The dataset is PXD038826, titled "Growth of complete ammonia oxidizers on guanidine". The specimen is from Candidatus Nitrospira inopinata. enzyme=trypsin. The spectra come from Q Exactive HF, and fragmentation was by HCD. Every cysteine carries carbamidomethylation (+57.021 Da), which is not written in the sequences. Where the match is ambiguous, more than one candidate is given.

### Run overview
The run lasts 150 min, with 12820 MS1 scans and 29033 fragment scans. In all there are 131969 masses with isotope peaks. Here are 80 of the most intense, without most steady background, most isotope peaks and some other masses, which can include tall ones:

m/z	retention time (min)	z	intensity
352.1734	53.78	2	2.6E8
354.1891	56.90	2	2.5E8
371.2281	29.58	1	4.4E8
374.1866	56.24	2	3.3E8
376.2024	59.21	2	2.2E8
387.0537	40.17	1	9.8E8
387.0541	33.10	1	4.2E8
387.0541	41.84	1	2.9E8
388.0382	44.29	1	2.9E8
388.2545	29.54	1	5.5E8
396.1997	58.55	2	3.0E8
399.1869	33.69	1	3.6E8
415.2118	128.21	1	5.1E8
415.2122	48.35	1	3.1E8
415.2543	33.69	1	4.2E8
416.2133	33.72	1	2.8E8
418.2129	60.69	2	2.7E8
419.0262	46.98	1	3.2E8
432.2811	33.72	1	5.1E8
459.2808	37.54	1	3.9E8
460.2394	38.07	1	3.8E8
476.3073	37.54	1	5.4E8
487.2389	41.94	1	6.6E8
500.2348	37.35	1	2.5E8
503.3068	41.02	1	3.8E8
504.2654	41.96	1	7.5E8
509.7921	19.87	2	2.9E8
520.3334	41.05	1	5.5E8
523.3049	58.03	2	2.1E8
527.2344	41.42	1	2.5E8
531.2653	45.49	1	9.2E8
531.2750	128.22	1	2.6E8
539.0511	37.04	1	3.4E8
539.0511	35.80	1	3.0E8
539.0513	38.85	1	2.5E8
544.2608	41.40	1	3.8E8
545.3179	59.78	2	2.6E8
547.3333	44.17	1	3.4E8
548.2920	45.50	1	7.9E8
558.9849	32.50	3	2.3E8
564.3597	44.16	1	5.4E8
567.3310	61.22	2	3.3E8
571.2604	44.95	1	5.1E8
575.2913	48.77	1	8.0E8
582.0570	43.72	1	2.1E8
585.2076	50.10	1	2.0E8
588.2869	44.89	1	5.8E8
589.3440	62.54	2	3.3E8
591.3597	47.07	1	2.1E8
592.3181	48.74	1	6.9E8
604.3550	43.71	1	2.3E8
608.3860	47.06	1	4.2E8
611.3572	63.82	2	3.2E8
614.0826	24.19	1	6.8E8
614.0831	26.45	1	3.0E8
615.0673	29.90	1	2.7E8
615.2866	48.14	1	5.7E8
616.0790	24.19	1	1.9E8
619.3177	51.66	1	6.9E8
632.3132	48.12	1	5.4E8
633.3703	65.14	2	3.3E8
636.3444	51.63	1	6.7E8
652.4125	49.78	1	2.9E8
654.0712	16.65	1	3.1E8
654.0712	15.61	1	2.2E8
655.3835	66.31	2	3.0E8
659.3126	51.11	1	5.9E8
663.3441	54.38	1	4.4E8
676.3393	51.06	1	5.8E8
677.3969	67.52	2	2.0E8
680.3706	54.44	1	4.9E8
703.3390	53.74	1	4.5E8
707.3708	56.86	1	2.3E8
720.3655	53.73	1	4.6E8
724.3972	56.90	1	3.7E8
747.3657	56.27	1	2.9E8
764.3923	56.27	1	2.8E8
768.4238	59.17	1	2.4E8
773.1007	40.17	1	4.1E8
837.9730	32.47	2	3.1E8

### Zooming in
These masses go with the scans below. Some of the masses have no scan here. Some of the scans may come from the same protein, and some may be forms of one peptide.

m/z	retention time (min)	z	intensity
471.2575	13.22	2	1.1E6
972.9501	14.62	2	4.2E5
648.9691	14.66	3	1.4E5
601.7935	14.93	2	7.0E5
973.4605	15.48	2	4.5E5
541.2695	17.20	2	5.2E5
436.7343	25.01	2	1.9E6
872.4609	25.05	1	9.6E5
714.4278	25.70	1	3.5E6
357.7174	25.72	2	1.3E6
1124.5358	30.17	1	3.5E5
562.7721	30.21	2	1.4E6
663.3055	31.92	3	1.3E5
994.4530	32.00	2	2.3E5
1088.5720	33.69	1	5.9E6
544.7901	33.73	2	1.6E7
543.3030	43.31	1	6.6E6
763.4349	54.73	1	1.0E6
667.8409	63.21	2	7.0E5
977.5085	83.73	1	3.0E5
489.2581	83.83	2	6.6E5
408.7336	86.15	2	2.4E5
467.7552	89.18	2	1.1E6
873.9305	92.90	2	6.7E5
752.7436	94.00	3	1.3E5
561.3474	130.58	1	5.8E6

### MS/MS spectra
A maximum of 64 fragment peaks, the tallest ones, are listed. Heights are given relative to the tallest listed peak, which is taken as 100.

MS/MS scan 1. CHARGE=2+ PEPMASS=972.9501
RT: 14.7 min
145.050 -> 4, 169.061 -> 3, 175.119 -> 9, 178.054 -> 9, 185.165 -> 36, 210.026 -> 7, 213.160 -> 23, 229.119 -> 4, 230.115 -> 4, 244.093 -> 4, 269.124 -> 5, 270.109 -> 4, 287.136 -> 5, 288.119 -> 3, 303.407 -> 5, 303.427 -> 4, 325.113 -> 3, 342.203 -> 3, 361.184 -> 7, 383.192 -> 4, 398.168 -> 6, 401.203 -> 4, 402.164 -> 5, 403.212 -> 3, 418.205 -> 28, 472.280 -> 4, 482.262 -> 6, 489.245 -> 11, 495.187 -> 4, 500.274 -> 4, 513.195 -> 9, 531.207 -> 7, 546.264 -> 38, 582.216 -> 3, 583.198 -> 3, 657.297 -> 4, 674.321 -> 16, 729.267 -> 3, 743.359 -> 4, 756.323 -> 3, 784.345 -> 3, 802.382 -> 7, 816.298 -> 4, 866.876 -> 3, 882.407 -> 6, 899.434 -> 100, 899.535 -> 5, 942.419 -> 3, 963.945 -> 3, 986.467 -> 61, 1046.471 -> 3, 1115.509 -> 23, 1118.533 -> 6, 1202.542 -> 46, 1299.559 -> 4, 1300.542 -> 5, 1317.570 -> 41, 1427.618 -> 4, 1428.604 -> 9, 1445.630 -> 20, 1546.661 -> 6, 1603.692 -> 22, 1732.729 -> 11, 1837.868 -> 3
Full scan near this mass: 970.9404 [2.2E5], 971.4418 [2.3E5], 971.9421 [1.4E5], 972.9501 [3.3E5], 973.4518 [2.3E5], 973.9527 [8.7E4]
Best hit: LVEGTQDSESPQQGAGGER [99%]
Identified fragments: 899.434 y9 | 986.467 y10 | 1202.542 y12 | 1317.570 y13 | 546.264 y6 | 185.165 a2 | 418.205 y4 | 213.160 b2 | 1115.509 y11 | 1603.692 y16 | 1445.630 y14 | 674.321 y7 | 489.245 y5 | 1732.729 y17 | 1428.604 y14-NH3 | 175.119 y1 | 802.382 y8 | 361.184 y3 | 482.262 b5-H2O | 882.407 y9-NH3 | 402.164 int GTQD | 1300.542 y13-NH3 | 287.136 y2-NH3 | 1427.618 y14-H2O | 657.297 y7-NH3 | 743.359 b7 | 270.109 int EGT-H2O | 1299.559 y13-H2O | 230.115 int TQ | 229.119 int VE | 244.093 int QD | 500.274 b5 | 472.280 a5 | 342.203 b3 | 288.119 int EGT | 1046.471 b10 | 866.876 y17++ | 963.945 prec-H2O++

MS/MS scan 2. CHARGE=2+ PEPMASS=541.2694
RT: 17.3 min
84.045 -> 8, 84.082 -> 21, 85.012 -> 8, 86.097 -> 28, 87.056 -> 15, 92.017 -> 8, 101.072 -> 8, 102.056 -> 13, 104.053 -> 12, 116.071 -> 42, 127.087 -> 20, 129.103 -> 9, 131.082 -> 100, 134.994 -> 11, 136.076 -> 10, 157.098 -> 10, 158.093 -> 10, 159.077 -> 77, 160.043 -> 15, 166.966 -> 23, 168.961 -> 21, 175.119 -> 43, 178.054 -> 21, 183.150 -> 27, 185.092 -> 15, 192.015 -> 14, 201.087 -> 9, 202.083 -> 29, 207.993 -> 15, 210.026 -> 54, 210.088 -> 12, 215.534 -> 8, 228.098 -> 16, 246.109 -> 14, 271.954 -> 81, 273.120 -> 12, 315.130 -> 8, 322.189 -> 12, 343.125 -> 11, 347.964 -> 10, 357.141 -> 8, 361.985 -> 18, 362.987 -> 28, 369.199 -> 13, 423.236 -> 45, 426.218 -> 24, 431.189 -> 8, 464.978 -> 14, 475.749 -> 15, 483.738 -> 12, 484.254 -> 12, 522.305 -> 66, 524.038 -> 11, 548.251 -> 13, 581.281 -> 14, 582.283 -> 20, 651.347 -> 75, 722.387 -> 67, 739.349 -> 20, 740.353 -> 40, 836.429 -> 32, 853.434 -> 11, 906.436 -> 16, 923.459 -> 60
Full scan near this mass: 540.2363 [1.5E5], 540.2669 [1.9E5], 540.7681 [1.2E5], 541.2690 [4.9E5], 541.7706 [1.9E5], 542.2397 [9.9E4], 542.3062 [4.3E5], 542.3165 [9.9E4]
Best hit: SASNAEVTFR [99%]
Identified fragments: 131.082 a2 | 159.077 b2 | 651.347 y5 | 722.387 y6 | 522.305 y4 | 923.459 y8 | 423.236 y3 | 175.119 y1 | 836.429 y7 | 202.083 int SN | 228.098 b3-H2O | 906.436 y8-NH3 | 87.056 Imm-N | 246.109 b3 | 102.056 Imm-E | 322.189 y2 | 273.120 int ASN | 343.125 b4-NH3 | 158.093 y1-NH3 | 201.087 int AE | 315.130 int NAE | 84.045 Imm-E-H2O | 431.189 b5

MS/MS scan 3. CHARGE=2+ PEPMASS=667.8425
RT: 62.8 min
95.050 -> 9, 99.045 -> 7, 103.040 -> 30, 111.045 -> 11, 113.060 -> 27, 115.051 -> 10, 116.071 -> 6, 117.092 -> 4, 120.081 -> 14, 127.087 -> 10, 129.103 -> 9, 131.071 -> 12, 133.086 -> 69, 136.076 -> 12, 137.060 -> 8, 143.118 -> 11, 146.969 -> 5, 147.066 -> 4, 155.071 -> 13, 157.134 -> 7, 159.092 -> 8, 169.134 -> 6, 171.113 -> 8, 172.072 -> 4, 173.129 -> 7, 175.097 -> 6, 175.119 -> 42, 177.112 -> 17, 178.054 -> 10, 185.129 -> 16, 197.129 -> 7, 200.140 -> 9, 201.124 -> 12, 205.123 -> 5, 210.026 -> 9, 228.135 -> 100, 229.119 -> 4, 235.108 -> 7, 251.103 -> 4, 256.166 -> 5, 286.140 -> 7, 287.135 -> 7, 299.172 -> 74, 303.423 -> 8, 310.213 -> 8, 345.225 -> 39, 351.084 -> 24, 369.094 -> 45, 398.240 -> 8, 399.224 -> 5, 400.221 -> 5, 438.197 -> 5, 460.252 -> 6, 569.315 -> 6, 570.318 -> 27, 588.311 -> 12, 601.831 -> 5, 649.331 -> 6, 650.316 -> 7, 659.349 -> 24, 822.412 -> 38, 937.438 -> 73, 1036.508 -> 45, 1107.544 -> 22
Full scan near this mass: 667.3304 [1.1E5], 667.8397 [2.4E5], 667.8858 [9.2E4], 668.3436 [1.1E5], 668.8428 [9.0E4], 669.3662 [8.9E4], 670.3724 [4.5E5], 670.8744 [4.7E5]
Best hit: [Carbamyl]-ALAVDYAQDGIR [85%]
Identified fragments: 228.135 b2 | 299.172 b3 | 937.438 y8 | 1036.508 y9 | 175.119 y1 | 345.225 y3 | 822.412 y7 | 659.349 y6 | 1107.544 y10 | 185.129 int LA | 136.076 Imm-Y | 588.311 y5 | 143.118 int AV-CO | 115.051 b1 | 200.140 a2 | 171.113 int AV | 398.240 b4 | 157.134 int LA-CO | 235.108 int YA | 286.140 int AVD | 460.252 y4 | 399.224 int LAVD

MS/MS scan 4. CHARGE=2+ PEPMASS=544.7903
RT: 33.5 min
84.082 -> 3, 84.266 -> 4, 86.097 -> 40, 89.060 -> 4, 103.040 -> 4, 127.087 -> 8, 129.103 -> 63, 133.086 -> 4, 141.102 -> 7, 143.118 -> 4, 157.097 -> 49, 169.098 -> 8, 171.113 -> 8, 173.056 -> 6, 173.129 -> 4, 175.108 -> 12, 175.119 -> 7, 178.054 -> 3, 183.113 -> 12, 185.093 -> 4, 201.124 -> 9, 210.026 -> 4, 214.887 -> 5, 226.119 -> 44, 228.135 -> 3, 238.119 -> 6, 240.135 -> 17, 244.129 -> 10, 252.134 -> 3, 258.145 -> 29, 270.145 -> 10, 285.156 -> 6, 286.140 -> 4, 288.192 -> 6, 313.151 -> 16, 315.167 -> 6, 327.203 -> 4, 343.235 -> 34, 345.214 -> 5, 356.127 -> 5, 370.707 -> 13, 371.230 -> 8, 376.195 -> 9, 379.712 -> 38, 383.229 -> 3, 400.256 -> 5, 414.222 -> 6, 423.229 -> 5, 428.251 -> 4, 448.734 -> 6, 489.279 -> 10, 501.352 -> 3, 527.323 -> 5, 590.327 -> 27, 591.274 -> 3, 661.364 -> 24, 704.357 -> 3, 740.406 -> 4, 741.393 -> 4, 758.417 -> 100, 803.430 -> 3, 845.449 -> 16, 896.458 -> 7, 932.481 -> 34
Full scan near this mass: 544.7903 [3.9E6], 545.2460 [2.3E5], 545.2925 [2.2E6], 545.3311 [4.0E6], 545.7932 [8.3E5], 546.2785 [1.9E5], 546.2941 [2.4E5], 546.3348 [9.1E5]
Best hit: [Carbamyl]-LSSPATLNSR [90%]
Identified fragments: 758.417 y7 | 129.103 a1 | 157.097 b1 | 226.119 b2-H2O | 86.097 Imm-L/I | 379.712 y7++ | 932.481 y9 | 590.327 y5 | 661.364 y6 | 845.449 y8 | 313.151 b3-H2O | 370.707 y7-H2O++ | 244.129 b2 | 270.145 int PAT | 489.279 y4 | 376.195 y3 | 169.098 int PA | 175.119 y1 | 141.102 int PA-CO | 414.222 y8-H2O++ | 315.167 int LNS | 423.229 y8++ | 741.393 y7-NH3 | 185.093 int SP | 740.406 y7-H2O | 228.135 int LN | 252.134 int PAT-H2O | 383.229 int PATL

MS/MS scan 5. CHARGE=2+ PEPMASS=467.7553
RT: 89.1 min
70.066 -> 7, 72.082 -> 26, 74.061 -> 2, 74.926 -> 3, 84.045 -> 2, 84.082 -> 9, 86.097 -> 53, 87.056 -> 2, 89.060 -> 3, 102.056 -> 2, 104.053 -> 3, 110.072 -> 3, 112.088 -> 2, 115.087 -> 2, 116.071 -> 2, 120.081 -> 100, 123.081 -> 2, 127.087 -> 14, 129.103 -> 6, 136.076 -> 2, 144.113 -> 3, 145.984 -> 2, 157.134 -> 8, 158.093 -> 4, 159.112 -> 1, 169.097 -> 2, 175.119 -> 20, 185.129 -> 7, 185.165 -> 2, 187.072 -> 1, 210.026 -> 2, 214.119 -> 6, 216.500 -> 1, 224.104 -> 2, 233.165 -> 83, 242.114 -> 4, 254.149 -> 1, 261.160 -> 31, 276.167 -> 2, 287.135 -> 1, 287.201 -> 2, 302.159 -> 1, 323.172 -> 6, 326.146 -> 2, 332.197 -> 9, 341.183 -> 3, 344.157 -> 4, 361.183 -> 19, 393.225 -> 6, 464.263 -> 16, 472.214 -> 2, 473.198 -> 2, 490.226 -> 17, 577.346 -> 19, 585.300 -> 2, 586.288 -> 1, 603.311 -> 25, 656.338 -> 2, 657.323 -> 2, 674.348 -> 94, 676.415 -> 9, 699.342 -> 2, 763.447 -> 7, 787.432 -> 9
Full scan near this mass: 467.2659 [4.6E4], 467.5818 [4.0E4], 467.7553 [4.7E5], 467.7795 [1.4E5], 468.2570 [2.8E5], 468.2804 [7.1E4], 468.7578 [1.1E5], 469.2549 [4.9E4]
Best hit: FLALEGER [99%]
Identified fragments: 120.081 Imm-F | 674.348 y6 | 233.165 a2 | 86.097 Imm-L/I | 261.160 b2 | 603.311 y5 | 175.119 y1 | 361.183 y3 | 490.226 y4 | 787.432 y7 | 332.197 b3 | 157.134 int LA-CO | 185.129 int LA | 158.093 y1-NH3 | 344.157 y3-NH3 | 472.214 y4-H2O | 473.198 y4-NH3 | 102.056 Imm-E | 112.088 Imm-R-NH3 | 657.323 y6-NH3 | 84.045 Imm-E-H2O | 585.300 y5-H2O | 656.338 y6-H2O | 187.072 int EG | 586.288 y5-NH3 | 287.135 y2-NH3 | 302.159 y5++

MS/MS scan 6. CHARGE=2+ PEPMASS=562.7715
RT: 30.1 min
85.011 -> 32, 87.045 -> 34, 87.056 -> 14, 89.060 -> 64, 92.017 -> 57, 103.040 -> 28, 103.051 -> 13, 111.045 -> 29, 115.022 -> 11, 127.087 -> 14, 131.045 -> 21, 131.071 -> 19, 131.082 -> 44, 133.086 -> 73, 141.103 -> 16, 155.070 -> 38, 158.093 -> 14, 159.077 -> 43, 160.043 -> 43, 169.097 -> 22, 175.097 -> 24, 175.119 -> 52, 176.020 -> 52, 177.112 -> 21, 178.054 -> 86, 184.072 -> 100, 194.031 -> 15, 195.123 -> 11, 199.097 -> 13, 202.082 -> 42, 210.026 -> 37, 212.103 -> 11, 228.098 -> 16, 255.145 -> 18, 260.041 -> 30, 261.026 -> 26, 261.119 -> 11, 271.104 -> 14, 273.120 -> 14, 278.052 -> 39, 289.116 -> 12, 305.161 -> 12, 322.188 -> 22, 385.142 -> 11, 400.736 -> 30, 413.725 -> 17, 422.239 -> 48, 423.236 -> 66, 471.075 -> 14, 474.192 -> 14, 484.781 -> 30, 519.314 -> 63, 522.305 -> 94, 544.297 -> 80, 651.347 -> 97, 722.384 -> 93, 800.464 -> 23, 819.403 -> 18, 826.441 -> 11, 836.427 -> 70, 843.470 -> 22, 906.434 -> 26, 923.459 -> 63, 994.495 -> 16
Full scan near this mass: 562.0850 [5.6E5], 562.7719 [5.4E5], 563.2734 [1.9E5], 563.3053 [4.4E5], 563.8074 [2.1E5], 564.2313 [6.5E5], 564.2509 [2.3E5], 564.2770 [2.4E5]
Relative to scan 2, the neutral mass is about 43.00 Da heavier. Shared peaks include that scan's y1, y2, y3, y4, y5, y6, y7 and y8. Moved by the same mass: scan 2's b2 to 202.082, b3 to 289.116, b5 to 474.192.
Best hit: [Carbamyl]-SASNAEVTFR [90%]
Identified fragments: 184.072 b2-H2O | 651.347 y5 | 522.305 y4 | 722.384 y6 | 836.427 y7 | 423.236 y3 | 923.459 y8 | 175.119 y1 | 202.082 b2 | 906.434 y8-NH3 | 322.188 y2 | 131.045 b1 | 819.403 y7-NH3 | 994.495 y9 | 158.093 y1-NH3 | 474.192 b5 | 87.056 Imm-N | 271.104 b3-H2O | 273.120 int ASN | 103.051 a1 | 289.116 b3 | 305.161 y2-NH3 | 261.119 a3

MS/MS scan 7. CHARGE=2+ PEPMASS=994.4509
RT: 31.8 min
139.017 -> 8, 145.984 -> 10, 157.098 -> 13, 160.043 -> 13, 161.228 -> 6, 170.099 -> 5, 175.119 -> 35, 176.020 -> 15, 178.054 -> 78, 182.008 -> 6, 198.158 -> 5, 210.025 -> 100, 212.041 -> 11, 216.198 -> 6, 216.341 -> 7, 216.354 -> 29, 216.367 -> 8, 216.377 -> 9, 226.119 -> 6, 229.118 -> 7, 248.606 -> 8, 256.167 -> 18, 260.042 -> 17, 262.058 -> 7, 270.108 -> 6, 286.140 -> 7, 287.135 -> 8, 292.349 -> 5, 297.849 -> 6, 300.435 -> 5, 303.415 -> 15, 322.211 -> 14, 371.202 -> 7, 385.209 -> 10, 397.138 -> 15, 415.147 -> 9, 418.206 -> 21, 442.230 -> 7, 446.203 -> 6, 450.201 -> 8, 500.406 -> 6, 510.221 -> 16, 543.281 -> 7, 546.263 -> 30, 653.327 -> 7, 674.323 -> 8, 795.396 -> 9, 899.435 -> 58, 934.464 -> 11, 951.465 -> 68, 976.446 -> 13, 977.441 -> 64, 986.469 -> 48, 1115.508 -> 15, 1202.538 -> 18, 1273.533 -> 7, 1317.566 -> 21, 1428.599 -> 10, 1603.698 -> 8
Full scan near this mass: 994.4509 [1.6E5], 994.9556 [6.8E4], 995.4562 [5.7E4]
Compared with scan 1, this peptide measures about 43.00 Da heavier. Recurring here: scan 1's y6, y7, y9, y10, y11, y12, y13 and y16. Shifted by that mass: scan 1's b2 to 256.167, b3 to 385.209, b5 to 543.281.
Best hit: [Carbamyl]-LVEGTQDSESPQQGAGGER [90%]
Identified fragments: 899.435 y9 | 986.469 y10 | 175.119 y1 | 546.263 y6 | 1317.566 y13 | 418.206 y4 | 256.167 b2 | 1202.538 y12 | 1115.508 y11 | 157.098 b1 | 385.209 b3 | 1428.599 y14-NH3 | 674.323 y7 | 1603.698 y16 | 287.135 y2-NH3 | 286.140 int VEG | 543.281 b5 | 442.230 b4 | 653.327 b6-H2O

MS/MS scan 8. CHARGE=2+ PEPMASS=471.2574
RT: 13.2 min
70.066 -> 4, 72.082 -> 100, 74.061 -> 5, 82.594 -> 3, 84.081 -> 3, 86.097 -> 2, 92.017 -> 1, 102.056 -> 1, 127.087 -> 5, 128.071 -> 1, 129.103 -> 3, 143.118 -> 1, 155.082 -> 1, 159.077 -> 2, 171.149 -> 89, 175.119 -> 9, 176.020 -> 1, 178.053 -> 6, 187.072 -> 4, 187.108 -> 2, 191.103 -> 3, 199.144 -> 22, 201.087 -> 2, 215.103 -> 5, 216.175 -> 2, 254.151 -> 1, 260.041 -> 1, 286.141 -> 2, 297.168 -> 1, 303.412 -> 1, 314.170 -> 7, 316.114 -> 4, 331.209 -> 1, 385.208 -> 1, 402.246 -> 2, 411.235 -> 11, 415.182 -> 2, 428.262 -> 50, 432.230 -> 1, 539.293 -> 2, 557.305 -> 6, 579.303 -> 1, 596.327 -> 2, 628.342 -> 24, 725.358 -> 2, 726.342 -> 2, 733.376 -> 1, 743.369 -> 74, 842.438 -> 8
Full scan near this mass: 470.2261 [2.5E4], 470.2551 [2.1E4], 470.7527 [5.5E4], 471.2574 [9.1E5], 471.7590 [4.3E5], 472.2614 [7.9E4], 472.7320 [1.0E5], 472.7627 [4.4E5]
Best hit: VVDAEPGVR [99%]
Identified fragments: 72.082 Imm-V | 171.149 a2 | 743.369 y7 | 428.262 y4 | 628.342 y6 | 199.144 b2 | 411.235 y4-NH3 | 175.119 y1 | 842.438 y8 | 314.170 b3 | 557.305 y5 | 127.087 int PG-CO | 215.103 int VD | 70.066 Imm-P | 316.114 int DAE | 187.072 int DA | 286.141 int VDA | 415.182 int VDAE | 539.293 y5-H2O | 725.358 y7-H2O | 187.108 int VD-CO | 201.087 int AE | 159.077 int DA-CO | 726.342 y7-NH3 | 331.209 y3 | 254.151 int PGV | 102.056 Imm-E | 155.082 int PG | 385.208 b4

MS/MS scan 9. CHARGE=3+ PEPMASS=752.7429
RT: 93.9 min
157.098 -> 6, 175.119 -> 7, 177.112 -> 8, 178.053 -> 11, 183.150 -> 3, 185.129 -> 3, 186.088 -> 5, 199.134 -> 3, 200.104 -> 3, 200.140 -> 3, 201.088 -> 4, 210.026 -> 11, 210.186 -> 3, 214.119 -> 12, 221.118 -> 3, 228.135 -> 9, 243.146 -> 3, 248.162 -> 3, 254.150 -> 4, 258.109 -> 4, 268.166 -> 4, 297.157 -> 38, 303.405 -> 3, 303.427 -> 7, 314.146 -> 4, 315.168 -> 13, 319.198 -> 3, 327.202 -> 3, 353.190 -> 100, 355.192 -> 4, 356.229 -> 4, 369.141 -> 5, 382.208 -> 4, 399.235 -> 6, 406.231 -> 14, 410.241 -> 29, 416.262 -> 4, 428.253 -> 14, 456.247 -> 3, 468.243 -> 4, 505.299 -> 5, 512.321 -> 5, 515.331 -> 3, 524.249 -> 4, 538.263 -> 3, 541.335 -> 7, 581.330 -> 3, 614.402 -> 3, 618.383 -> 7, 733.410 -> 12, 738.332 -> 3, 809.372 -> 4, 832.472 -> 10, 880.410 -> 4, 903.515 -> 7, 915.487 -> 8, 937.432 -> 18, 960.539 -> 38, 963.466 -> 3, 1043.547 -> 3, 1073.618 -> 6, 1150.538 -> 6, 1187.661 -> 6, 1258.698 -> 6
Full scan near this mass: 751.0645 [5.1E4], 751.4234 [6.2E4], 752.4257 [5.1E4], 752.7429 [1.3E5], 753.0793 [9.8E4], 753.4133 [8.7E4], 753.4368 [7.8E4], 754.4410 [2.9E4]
Best hit: [Carbamyl]-VATLLAEEQANLGAVDLVSATK [90%]
Identified fragments: 297.157 b3-H2O | 960.539 y10 | 410.241 b4-H2O | 428.253 b4 | 406.231 y4 | 315.168 b3 | 733.410 y7 | 214.119 b2 | 832.472 y8 | 228.135 int NL | 903.515 y9 | 541.335 b5 | 618.383 y6 | 1073.618 y11 | 1187.661 y12 | 1258.698 y13 | 505.299 y5 | 186.088 int AN | 201.088 int AE | 314.146 int QAN | 258.109 int EQ | 185.129 int LA | 200.104 int QA | 319.198 y3 | 248.162 y2 | 200.140 int NL-CO

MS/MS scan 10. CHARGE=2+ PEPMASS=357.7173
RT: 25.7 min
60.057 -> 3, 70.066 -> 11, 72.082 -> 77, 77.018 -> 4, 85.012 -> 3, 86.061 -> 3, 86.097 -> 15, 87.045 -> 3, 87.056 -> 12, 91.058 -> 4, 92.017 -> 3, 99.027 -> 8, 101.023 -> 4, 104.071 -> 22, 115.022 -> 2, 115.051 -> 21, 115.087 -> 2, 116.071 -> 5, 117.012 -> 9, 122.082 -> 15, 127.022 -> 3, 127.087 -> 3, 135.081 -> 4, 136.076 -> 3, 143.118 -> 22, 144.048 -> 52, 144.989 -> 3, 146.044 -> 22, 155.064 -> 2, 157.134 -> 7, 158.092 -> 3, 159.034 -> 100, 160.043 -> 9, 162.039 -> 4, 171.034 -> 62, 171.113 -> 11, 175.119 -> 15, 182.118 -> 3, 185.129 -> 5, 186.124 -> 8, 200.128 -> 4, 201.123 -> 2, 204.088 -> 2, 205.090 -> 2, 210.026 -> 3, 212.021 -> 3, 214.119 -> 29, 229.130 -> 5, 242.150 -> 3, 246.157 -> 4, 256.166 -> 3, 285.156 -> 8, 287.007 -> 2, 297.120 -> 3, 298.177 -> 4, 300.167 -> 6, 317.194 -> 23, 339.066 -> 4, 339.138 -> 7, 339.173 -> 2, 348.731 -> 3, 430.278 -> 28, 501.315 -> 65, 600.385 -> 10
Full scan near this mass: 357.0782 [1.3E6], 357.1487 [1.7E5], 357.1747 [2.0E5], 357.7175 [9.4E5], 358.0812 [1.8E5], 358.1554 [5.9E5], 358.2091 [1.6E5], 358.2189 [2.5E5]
Best hit: [Carbamyl]-AVAIAAR [85%]
Identified fragments: 72.082 Imm-V | 501.315 y5 | 214.119 b2 | 430.278 y4 | 317.194 y3 | 143.118 int VA-CO | 115.051 b1 | 175.119 y1 | 86.097 Imm-L/I | 87.056 a1 | 171.113 int VA | 600.385 y6 | 285.156 b3 | 186.124 a2 | 157.134 int AI-CO | 300.167 y3-NH3 | 229.130 y2-NH3 | 185.129 int AI | 246.157 y2 | 158.092 y1-NH3 | 256.166 int AIA

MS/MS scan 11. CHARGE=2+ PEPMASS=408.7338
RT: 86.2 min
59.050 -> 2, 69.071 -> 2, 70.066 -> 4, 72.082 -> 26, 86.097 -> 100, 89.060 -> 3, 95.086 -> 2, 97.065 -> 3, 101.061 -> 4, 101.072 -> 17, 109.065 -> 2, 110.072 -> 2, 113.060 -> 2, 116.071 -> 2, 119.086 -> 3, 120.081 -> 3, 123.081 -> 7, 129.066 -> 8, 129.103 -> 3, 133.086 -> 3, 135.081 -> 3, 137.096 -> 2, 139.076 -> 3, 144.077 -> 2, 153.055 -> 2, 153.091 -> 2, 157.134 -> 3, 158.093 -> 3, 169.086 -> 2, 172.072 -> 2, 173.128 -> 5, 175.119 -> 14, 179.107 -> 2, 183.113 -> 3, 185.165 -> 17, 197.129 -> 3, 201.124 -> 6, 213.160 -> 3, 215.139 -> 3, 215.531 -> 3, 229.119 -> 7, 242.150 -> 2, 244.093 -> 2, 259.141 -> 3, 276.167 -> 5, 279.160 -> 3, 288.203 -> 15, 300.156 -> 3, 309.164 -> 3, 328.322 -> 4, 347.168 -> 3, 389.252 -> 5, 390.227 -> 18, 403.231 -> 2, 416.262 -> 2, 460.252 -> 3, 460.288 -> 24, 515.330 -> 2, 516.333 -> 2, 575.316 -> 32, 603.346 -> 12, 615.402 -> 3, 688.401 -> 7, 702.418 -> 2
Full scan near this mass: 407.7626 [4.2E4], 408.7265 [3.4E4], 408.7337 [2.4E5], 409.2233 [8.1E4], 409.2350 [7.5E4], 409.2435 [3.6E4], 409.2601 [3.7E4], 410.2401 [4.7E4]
Best hit: GALDALTR [99%]
Identified fragments: 86.097 Imm-L/I | 575.316 y5 | 460.288 y4 | 101.072 a2 | 175.119 y1 | 129.066 b2 | 229.119 int LD | 688.401 y6 | 201.124 int LD-CO | 389.252 y3 | 276.167 y2 | 279.160 y5-H2O++ | 300.156 int ALD | 215.139 int LT | 158.093 y1-NH3 | 197.129 int LT-H2O | 259.141 y2-NH3 | 242.150 b3

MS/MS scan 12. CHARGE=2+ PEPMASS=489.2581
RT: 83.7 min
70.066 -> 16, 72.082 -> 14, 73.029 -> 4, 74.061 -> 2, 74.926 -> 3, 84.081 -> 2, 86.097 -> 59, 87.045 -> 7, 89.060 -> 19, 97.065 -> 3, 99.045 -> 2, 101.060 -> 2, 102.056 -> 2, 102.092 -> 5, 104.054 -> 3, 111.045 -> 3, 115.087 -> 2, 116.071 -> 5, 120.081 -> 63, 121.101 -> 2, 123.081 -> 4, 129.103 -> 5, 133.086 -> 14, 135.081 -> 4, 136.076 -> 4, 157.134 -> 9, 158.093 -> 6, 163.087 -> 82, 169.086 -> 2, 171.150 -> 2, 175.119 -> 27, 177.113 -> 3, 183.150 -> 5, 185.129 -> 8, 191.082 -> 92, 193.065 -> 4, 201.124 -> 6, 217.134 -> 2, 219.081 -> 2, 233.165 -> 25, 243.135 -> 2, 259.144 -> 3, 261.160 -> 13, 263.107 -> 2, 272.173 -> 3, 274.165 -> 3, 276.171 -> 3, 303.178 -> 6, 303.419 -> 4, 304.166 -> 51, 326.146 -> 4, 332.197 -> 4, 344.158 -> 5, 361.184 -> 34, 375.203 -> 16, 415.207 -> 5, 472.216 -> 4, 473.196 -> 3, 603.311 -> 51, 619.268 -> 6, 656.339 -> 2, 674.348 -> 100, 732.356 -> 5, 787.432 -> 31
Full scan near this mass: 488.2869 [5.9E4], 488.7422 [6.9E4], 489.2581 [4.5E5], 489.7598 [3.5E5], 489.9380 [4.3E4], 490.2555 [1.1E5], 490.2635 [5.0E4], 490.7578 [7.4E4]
Relative to scan 5, this peptide measures about 43.01 Da heavier. Recurring here: that scan's y1, y3, y5 and y7. Shifted by that mass: scan 5's b2 to 304.166, b3 to 375.203.
Best hit: [Carbamyl]-FLALEGER [90%]
Identified fragments: 674.348 b6 | 191.082 b1 | 163.087 a1 | 120.081 Imm-F | 86.097 Imm-L/I | 304.166 b2 | 603.311 y5 | 361.184 y3 | 787.432 y7 | 175.119 y1 | 375.203 b3 | 157.134 int LA-CO | 185.129 int LA | 158.093 y1-NH3 | 344.158 y3-NH3 | 472.216 y4-H2O | 276.171 a2 | 473.196 y4-NH3 | 102.056 Imm-E | 656.339 b6-H2O | 243.135 int LE

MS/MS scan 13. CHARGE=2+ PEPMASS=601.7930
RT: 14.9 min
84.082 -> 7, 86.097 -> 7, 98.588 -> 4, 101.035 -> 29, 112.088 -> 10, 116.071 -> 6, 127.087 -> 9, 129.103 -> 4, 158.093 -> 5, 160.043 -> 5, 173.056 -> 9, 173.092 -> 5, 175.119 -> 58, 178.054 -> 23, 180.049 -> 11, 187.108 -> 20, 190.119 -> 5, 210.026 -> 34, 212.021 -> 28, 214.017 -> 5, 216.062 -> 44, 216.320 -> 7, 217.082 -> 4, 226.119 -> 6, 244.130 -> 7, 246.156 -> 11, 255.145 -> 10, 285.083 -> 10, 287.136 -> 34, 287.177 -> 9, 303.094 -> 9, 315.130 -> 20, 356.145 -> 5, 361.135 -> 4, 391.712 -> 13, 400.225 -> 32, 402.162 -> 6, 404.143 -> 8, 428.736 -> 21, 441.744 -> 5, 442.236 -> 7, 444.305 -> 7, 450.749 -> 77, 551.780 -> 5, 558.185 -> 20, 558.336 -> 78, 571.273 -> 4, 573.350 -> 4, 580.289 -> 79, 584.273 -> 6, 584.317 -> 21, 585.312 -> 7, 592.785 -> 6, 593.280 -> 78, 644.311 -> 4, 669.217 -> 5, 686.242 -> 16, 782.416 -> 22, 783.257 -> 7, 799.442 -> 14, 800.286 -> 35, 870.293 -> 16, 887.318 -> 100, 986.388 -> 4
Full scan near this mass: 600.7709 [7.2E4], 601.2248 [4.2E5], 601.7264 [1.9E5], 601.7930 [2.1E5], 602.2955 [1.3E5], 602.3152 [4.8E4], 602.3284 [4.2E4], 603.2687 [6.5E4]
Best hit: [Carbamyl]-GSDTPEEIRR [80%]
Identified fragments: 593.280 prec-NH3++ | 450.749 y7++ | 175.119 y1 | 400.225 y6++ | 101.035 b1 | 782.416 y6-NH3 | 799.442 y6 | 391.712 y6-NH3++ | 112.088 Imm-R-NH3 | 285.083 b3-H2O | 303.094 b3 | 404.143 b4 | 86.097 Imm-L/I | 444.305 y3 | 442.236 y7-NH3++ | 592.785 prec-H2O++ | 441.744 y7-H2O++ | 356.145 int PEE | 158.093 y1-NH3 | 551.780 y9++ | 573.350 y4

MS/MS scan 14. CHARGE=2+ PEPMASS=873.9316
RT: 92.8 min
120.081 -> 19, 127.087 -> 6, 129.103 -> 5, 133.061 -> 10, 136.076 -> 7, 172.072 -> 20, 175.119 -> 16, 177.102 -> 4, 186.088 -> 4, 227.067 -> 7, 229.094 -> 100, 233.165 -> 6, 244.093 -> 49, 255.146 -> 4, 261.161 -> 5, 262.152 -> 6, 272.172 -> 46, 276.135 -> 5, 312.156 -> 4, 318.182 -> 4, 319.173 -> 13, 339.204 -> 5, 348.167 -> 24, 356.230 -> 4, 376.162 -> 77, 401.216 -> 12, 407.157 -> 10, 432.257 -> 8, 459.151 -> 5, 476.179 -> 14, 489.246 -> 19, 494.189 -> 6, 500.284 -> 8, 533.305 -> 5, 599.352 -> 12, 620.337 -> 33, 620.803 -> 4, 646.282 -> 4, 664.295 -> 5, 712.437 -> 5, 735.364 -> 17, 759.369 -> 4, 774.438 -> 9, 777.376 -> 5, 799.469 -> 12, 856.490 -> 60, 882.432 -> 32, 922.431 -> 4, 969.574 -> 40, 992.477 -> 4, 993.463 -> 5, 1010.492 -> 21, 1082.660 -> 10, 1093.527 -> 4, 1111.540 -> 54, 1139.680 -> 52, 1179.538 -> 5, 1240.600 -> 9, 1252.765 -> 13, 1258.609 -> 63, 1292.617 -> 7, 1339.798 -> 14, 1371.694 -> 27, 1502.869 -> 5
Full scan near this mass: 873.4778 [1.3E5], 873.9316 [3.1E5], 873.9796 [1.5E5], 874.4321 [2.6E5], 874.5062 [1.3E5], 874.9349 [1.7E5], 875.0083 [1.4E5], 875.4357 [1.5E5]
Best hit: [Carbamyl]-GAGFLFTQFDSTLGSR [90%]
Identified fragments: 229.094 b3 | 376.162 b4 | 1258.609 y11 | 1111.540 y10 | 620.337 y6 | 882.432 y8 | 1371.694 y12 | 348.167 a4 | 1010.492 y9 | 172.072 b2 | 489.246 b5 | 120.081 Imm-F | 735.364 y7 | 175.119 y1 | 319.173 y3 | 1240.600 y11-H2O | 432.257 y4 | 262.152 y2 | 233.165 int FL-CO | 276.135 int QF | 993.463 y9-NH3 | 533.305 y5 | 261.161 int FL | 1093.527 y10-H2O | 318.182 int GFL | 992.477 y9-H2O | 620.803 y11-H2O++

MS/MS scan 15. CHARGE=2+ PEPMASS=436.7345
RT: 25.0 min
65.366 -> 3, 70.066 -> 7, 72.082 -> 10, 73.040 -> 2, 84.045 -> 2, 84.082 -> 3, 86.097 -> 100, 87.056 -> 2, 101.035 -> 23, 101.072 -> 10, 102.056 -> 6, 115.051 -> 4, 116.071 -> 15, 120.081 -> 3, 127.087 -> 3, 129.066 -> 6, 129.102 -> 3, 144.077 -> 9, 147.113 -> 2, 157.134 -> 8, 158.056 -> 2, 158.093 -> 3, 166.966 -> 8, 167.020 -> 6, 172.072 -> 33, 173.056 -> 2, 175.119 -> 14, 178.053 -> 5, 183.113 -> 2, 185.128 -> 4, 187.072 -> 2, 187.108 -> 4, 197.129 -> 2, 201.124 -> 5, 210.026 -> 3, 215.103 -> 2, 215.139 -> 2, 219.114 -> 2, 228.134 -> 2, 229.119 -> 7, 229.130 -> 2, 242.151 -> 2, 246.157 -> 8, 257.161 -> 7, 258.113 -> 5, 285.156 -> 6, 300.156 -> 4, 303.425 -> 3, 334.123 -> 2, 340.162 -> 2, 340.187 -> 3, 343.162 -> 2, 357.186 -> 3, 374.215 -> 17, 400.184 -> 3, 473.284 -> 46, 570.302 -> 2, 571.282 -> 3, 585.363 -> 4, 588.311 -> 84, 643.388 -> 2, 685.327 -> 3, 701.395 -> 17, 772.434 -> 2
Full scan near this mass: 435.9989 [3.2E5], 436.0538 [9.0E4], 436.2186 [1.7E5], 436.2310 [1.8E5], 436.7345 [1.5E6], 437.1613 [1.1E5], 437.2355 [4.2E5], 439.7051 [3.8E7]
Best hit: [Carbamyl]-GALDVQAR [90%]
Identified fragments: 86.097 Imm-L/I | 588.311 y5 | 473.284 y4 | 172.072 b2 | 101.035 b1 | 701.395 y6 | 374.215 y3 | 175.119 y1 | 72.082 Imm-V | 101.072 Imm-Q | 144.077 a2 | 157.134 int AL-CO | 246.157 y2 | 229.119 int LD | 257.161 a3 | 285.156 b3 | 201.124 int LD-CO | 300.156 int ALD | 185.128 int AL | 187.108 int DV-CO | 357.186 y3-NH3 | 571.282 y5-NH3 | 158.093 y1-NH3 | 400.184 b4 | 228.134 int VQ | 343.162 int DVQ | 772.434 y7 | 570.302 y5-H2O | 84.045 Imm-Q-NH3 | 73.040 a1 | 215.103 int DV | 229.130 y2-NH3

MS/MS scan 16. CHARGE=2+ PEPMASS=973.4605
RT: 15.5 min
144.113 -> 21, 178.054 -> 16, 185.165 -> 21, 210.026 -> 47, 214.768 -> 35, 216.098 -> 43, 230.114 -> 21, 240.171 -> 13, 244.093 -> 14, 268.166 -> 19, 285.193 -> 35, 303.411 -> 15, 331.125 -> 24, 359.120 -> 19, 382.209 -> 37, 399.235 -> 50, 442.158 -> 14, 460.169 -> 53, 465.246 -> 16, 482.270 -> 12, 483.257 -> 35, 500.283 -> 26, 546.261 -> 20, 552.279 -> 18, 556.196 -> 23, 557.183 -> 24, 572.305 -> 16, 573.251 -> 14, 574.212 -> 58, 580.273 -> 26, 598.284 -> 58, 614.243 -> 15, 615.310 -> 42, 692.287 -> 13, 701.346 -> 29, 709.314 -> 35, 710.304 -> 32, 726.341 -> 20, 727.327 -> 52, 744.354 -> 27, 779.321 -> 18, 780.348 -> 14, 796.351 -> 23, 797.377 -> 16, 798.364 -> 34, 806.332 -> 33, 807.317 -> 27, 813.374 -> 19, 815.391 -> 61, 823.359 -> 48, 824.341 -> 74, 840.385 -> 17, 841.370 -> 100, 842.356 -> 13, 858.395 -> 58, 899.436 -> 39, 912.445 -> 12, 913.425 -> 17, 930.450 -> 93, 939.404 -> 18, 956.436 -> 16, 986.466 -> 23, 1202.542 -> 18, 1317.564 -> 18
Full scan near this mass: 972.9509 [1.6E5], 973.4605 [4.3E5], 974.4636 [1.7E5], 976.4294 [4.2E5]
Best hit: LVEGTQDSESPQQGAGGER as its M+1 isotope [85%]
Identified fragments: 899.436 y9 | 986.466 y10 | 185.165 a2 | 546.261 y6 | 726.341 b7-NH3 | 813.374 b8-NH3 | 1202.542 y12 | 1317.564 y13

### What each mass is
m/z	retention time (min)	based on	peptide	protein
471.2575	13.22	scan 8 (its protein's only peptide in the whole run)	VVDAEPGVR	efp (rests on one peptide)
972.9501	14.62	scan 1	LVEGTQDSESPQQGAGGER	histidine kinase (A0A0S4KLB9)
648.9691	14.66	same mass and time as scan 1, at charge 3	LVEGTQDSESPQQGAGGER	histidine kinase (A0A0S4KLB9)
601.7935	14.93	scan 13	[Carbamyl]-GSDTPEEIRR (uncertain)	gmk, if the peptide is right
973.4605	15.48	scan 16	LVEGTQDSESPQQGAGGER as its M+1 isotope	histidine kinase (A0A0S4KLB9)
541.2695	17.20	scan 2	SASNAEVTFR	Uncharacterized protein (A0A0S4KW47)
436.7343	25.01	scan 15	[Carbamyl]-GALDVQAR	maeB
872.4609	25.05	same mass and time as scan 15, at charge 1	[Carbamyl]-GALDVQAR	maeB
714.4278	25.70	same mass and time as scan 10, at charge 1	[Carbamyl]-AVAIAAR	maeB
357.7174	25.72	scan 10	[Carbamyl]-AVAIAAR	maeB
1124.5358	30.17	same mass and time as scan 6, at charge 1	[Carbamyl]-SASNAEVTFR	Uncharacterized protein (A0A0S4KW47)
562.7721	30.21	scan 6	[Carbamyl]-SASNAEVTFR	Uncharacterized protein (A0A0S4KW47)
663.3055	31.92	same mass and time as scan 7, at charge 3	[Carbamyl]-LVEGTQDSESPQQGAGGER	histidine kinase (A0A0S4KLB9)
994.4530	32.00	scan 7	[Carbamyl]-LVEGTQDSESPQQGAGGER	histidine kinase (A0A0S4KLB9)
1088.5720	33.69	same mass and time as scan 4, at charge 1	[Carbamyl]-LSSPATLNSR	Trypsin (P00761) of Sus scrofa, a contaminant
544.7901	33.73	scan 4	[Carbamyl]-LSSPATLNSR	Trypsin (P00761) of Sus scrofa, a contaminant
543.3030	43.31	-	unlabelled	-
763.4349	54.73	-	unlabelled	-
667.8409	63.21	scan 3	[Carbamyl]-ALAVDYAQDGIR	xecD
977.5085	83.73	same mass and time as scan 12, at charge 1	[Carbamyl]-FLALEGER	Uncharacterized protein (A0A0S4KW47)
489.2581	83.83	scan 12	[Carbamyl]-FLALEGER	Uncharacterized protein (A0A0S4KW47)
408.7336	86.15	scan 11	GALDALTR	xecD
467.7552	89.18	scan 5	FLALEGER	Uncharacterized protein (A0A0S4KW47)
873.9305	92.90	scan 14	[Carbamyl]-GAGFLFTQFDSTLGSR	Uncharacterized protein (A0A0S4KW47)
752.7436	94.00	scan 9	[Carbamyl]-VATLLAEEQANLGAVDLVSATK	maeB
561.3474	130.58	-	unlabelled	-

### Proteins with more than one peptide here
- Scans 2, 5, 6, 12 and 14: 3 peptides of Uncharacterized protein (NITINOP_2434, A0A0S4KW47, Candidatus Nitrospira). These scans cover residues 17-26, 43-58 and 157-164 of its 279 residues.
- Scans 3 and 11: 2 peptides of 2-(R)-hydroxypropyl-CoM dehydrogenase (xecD, A0A0S4KPC8, Candidatus Nitrospira). These scans cover residues 161-180 of its 253 residues.
- Scans 9, 10 and 15: 3 peptides of Malate dehydrogenase (Oxaloacetate-decarboxylating) (maeB, A0A0S4KVN0, Candidatus Nitrospira). These scans cover residues 28-49, 405-412 and 456-462 of its 482 residues.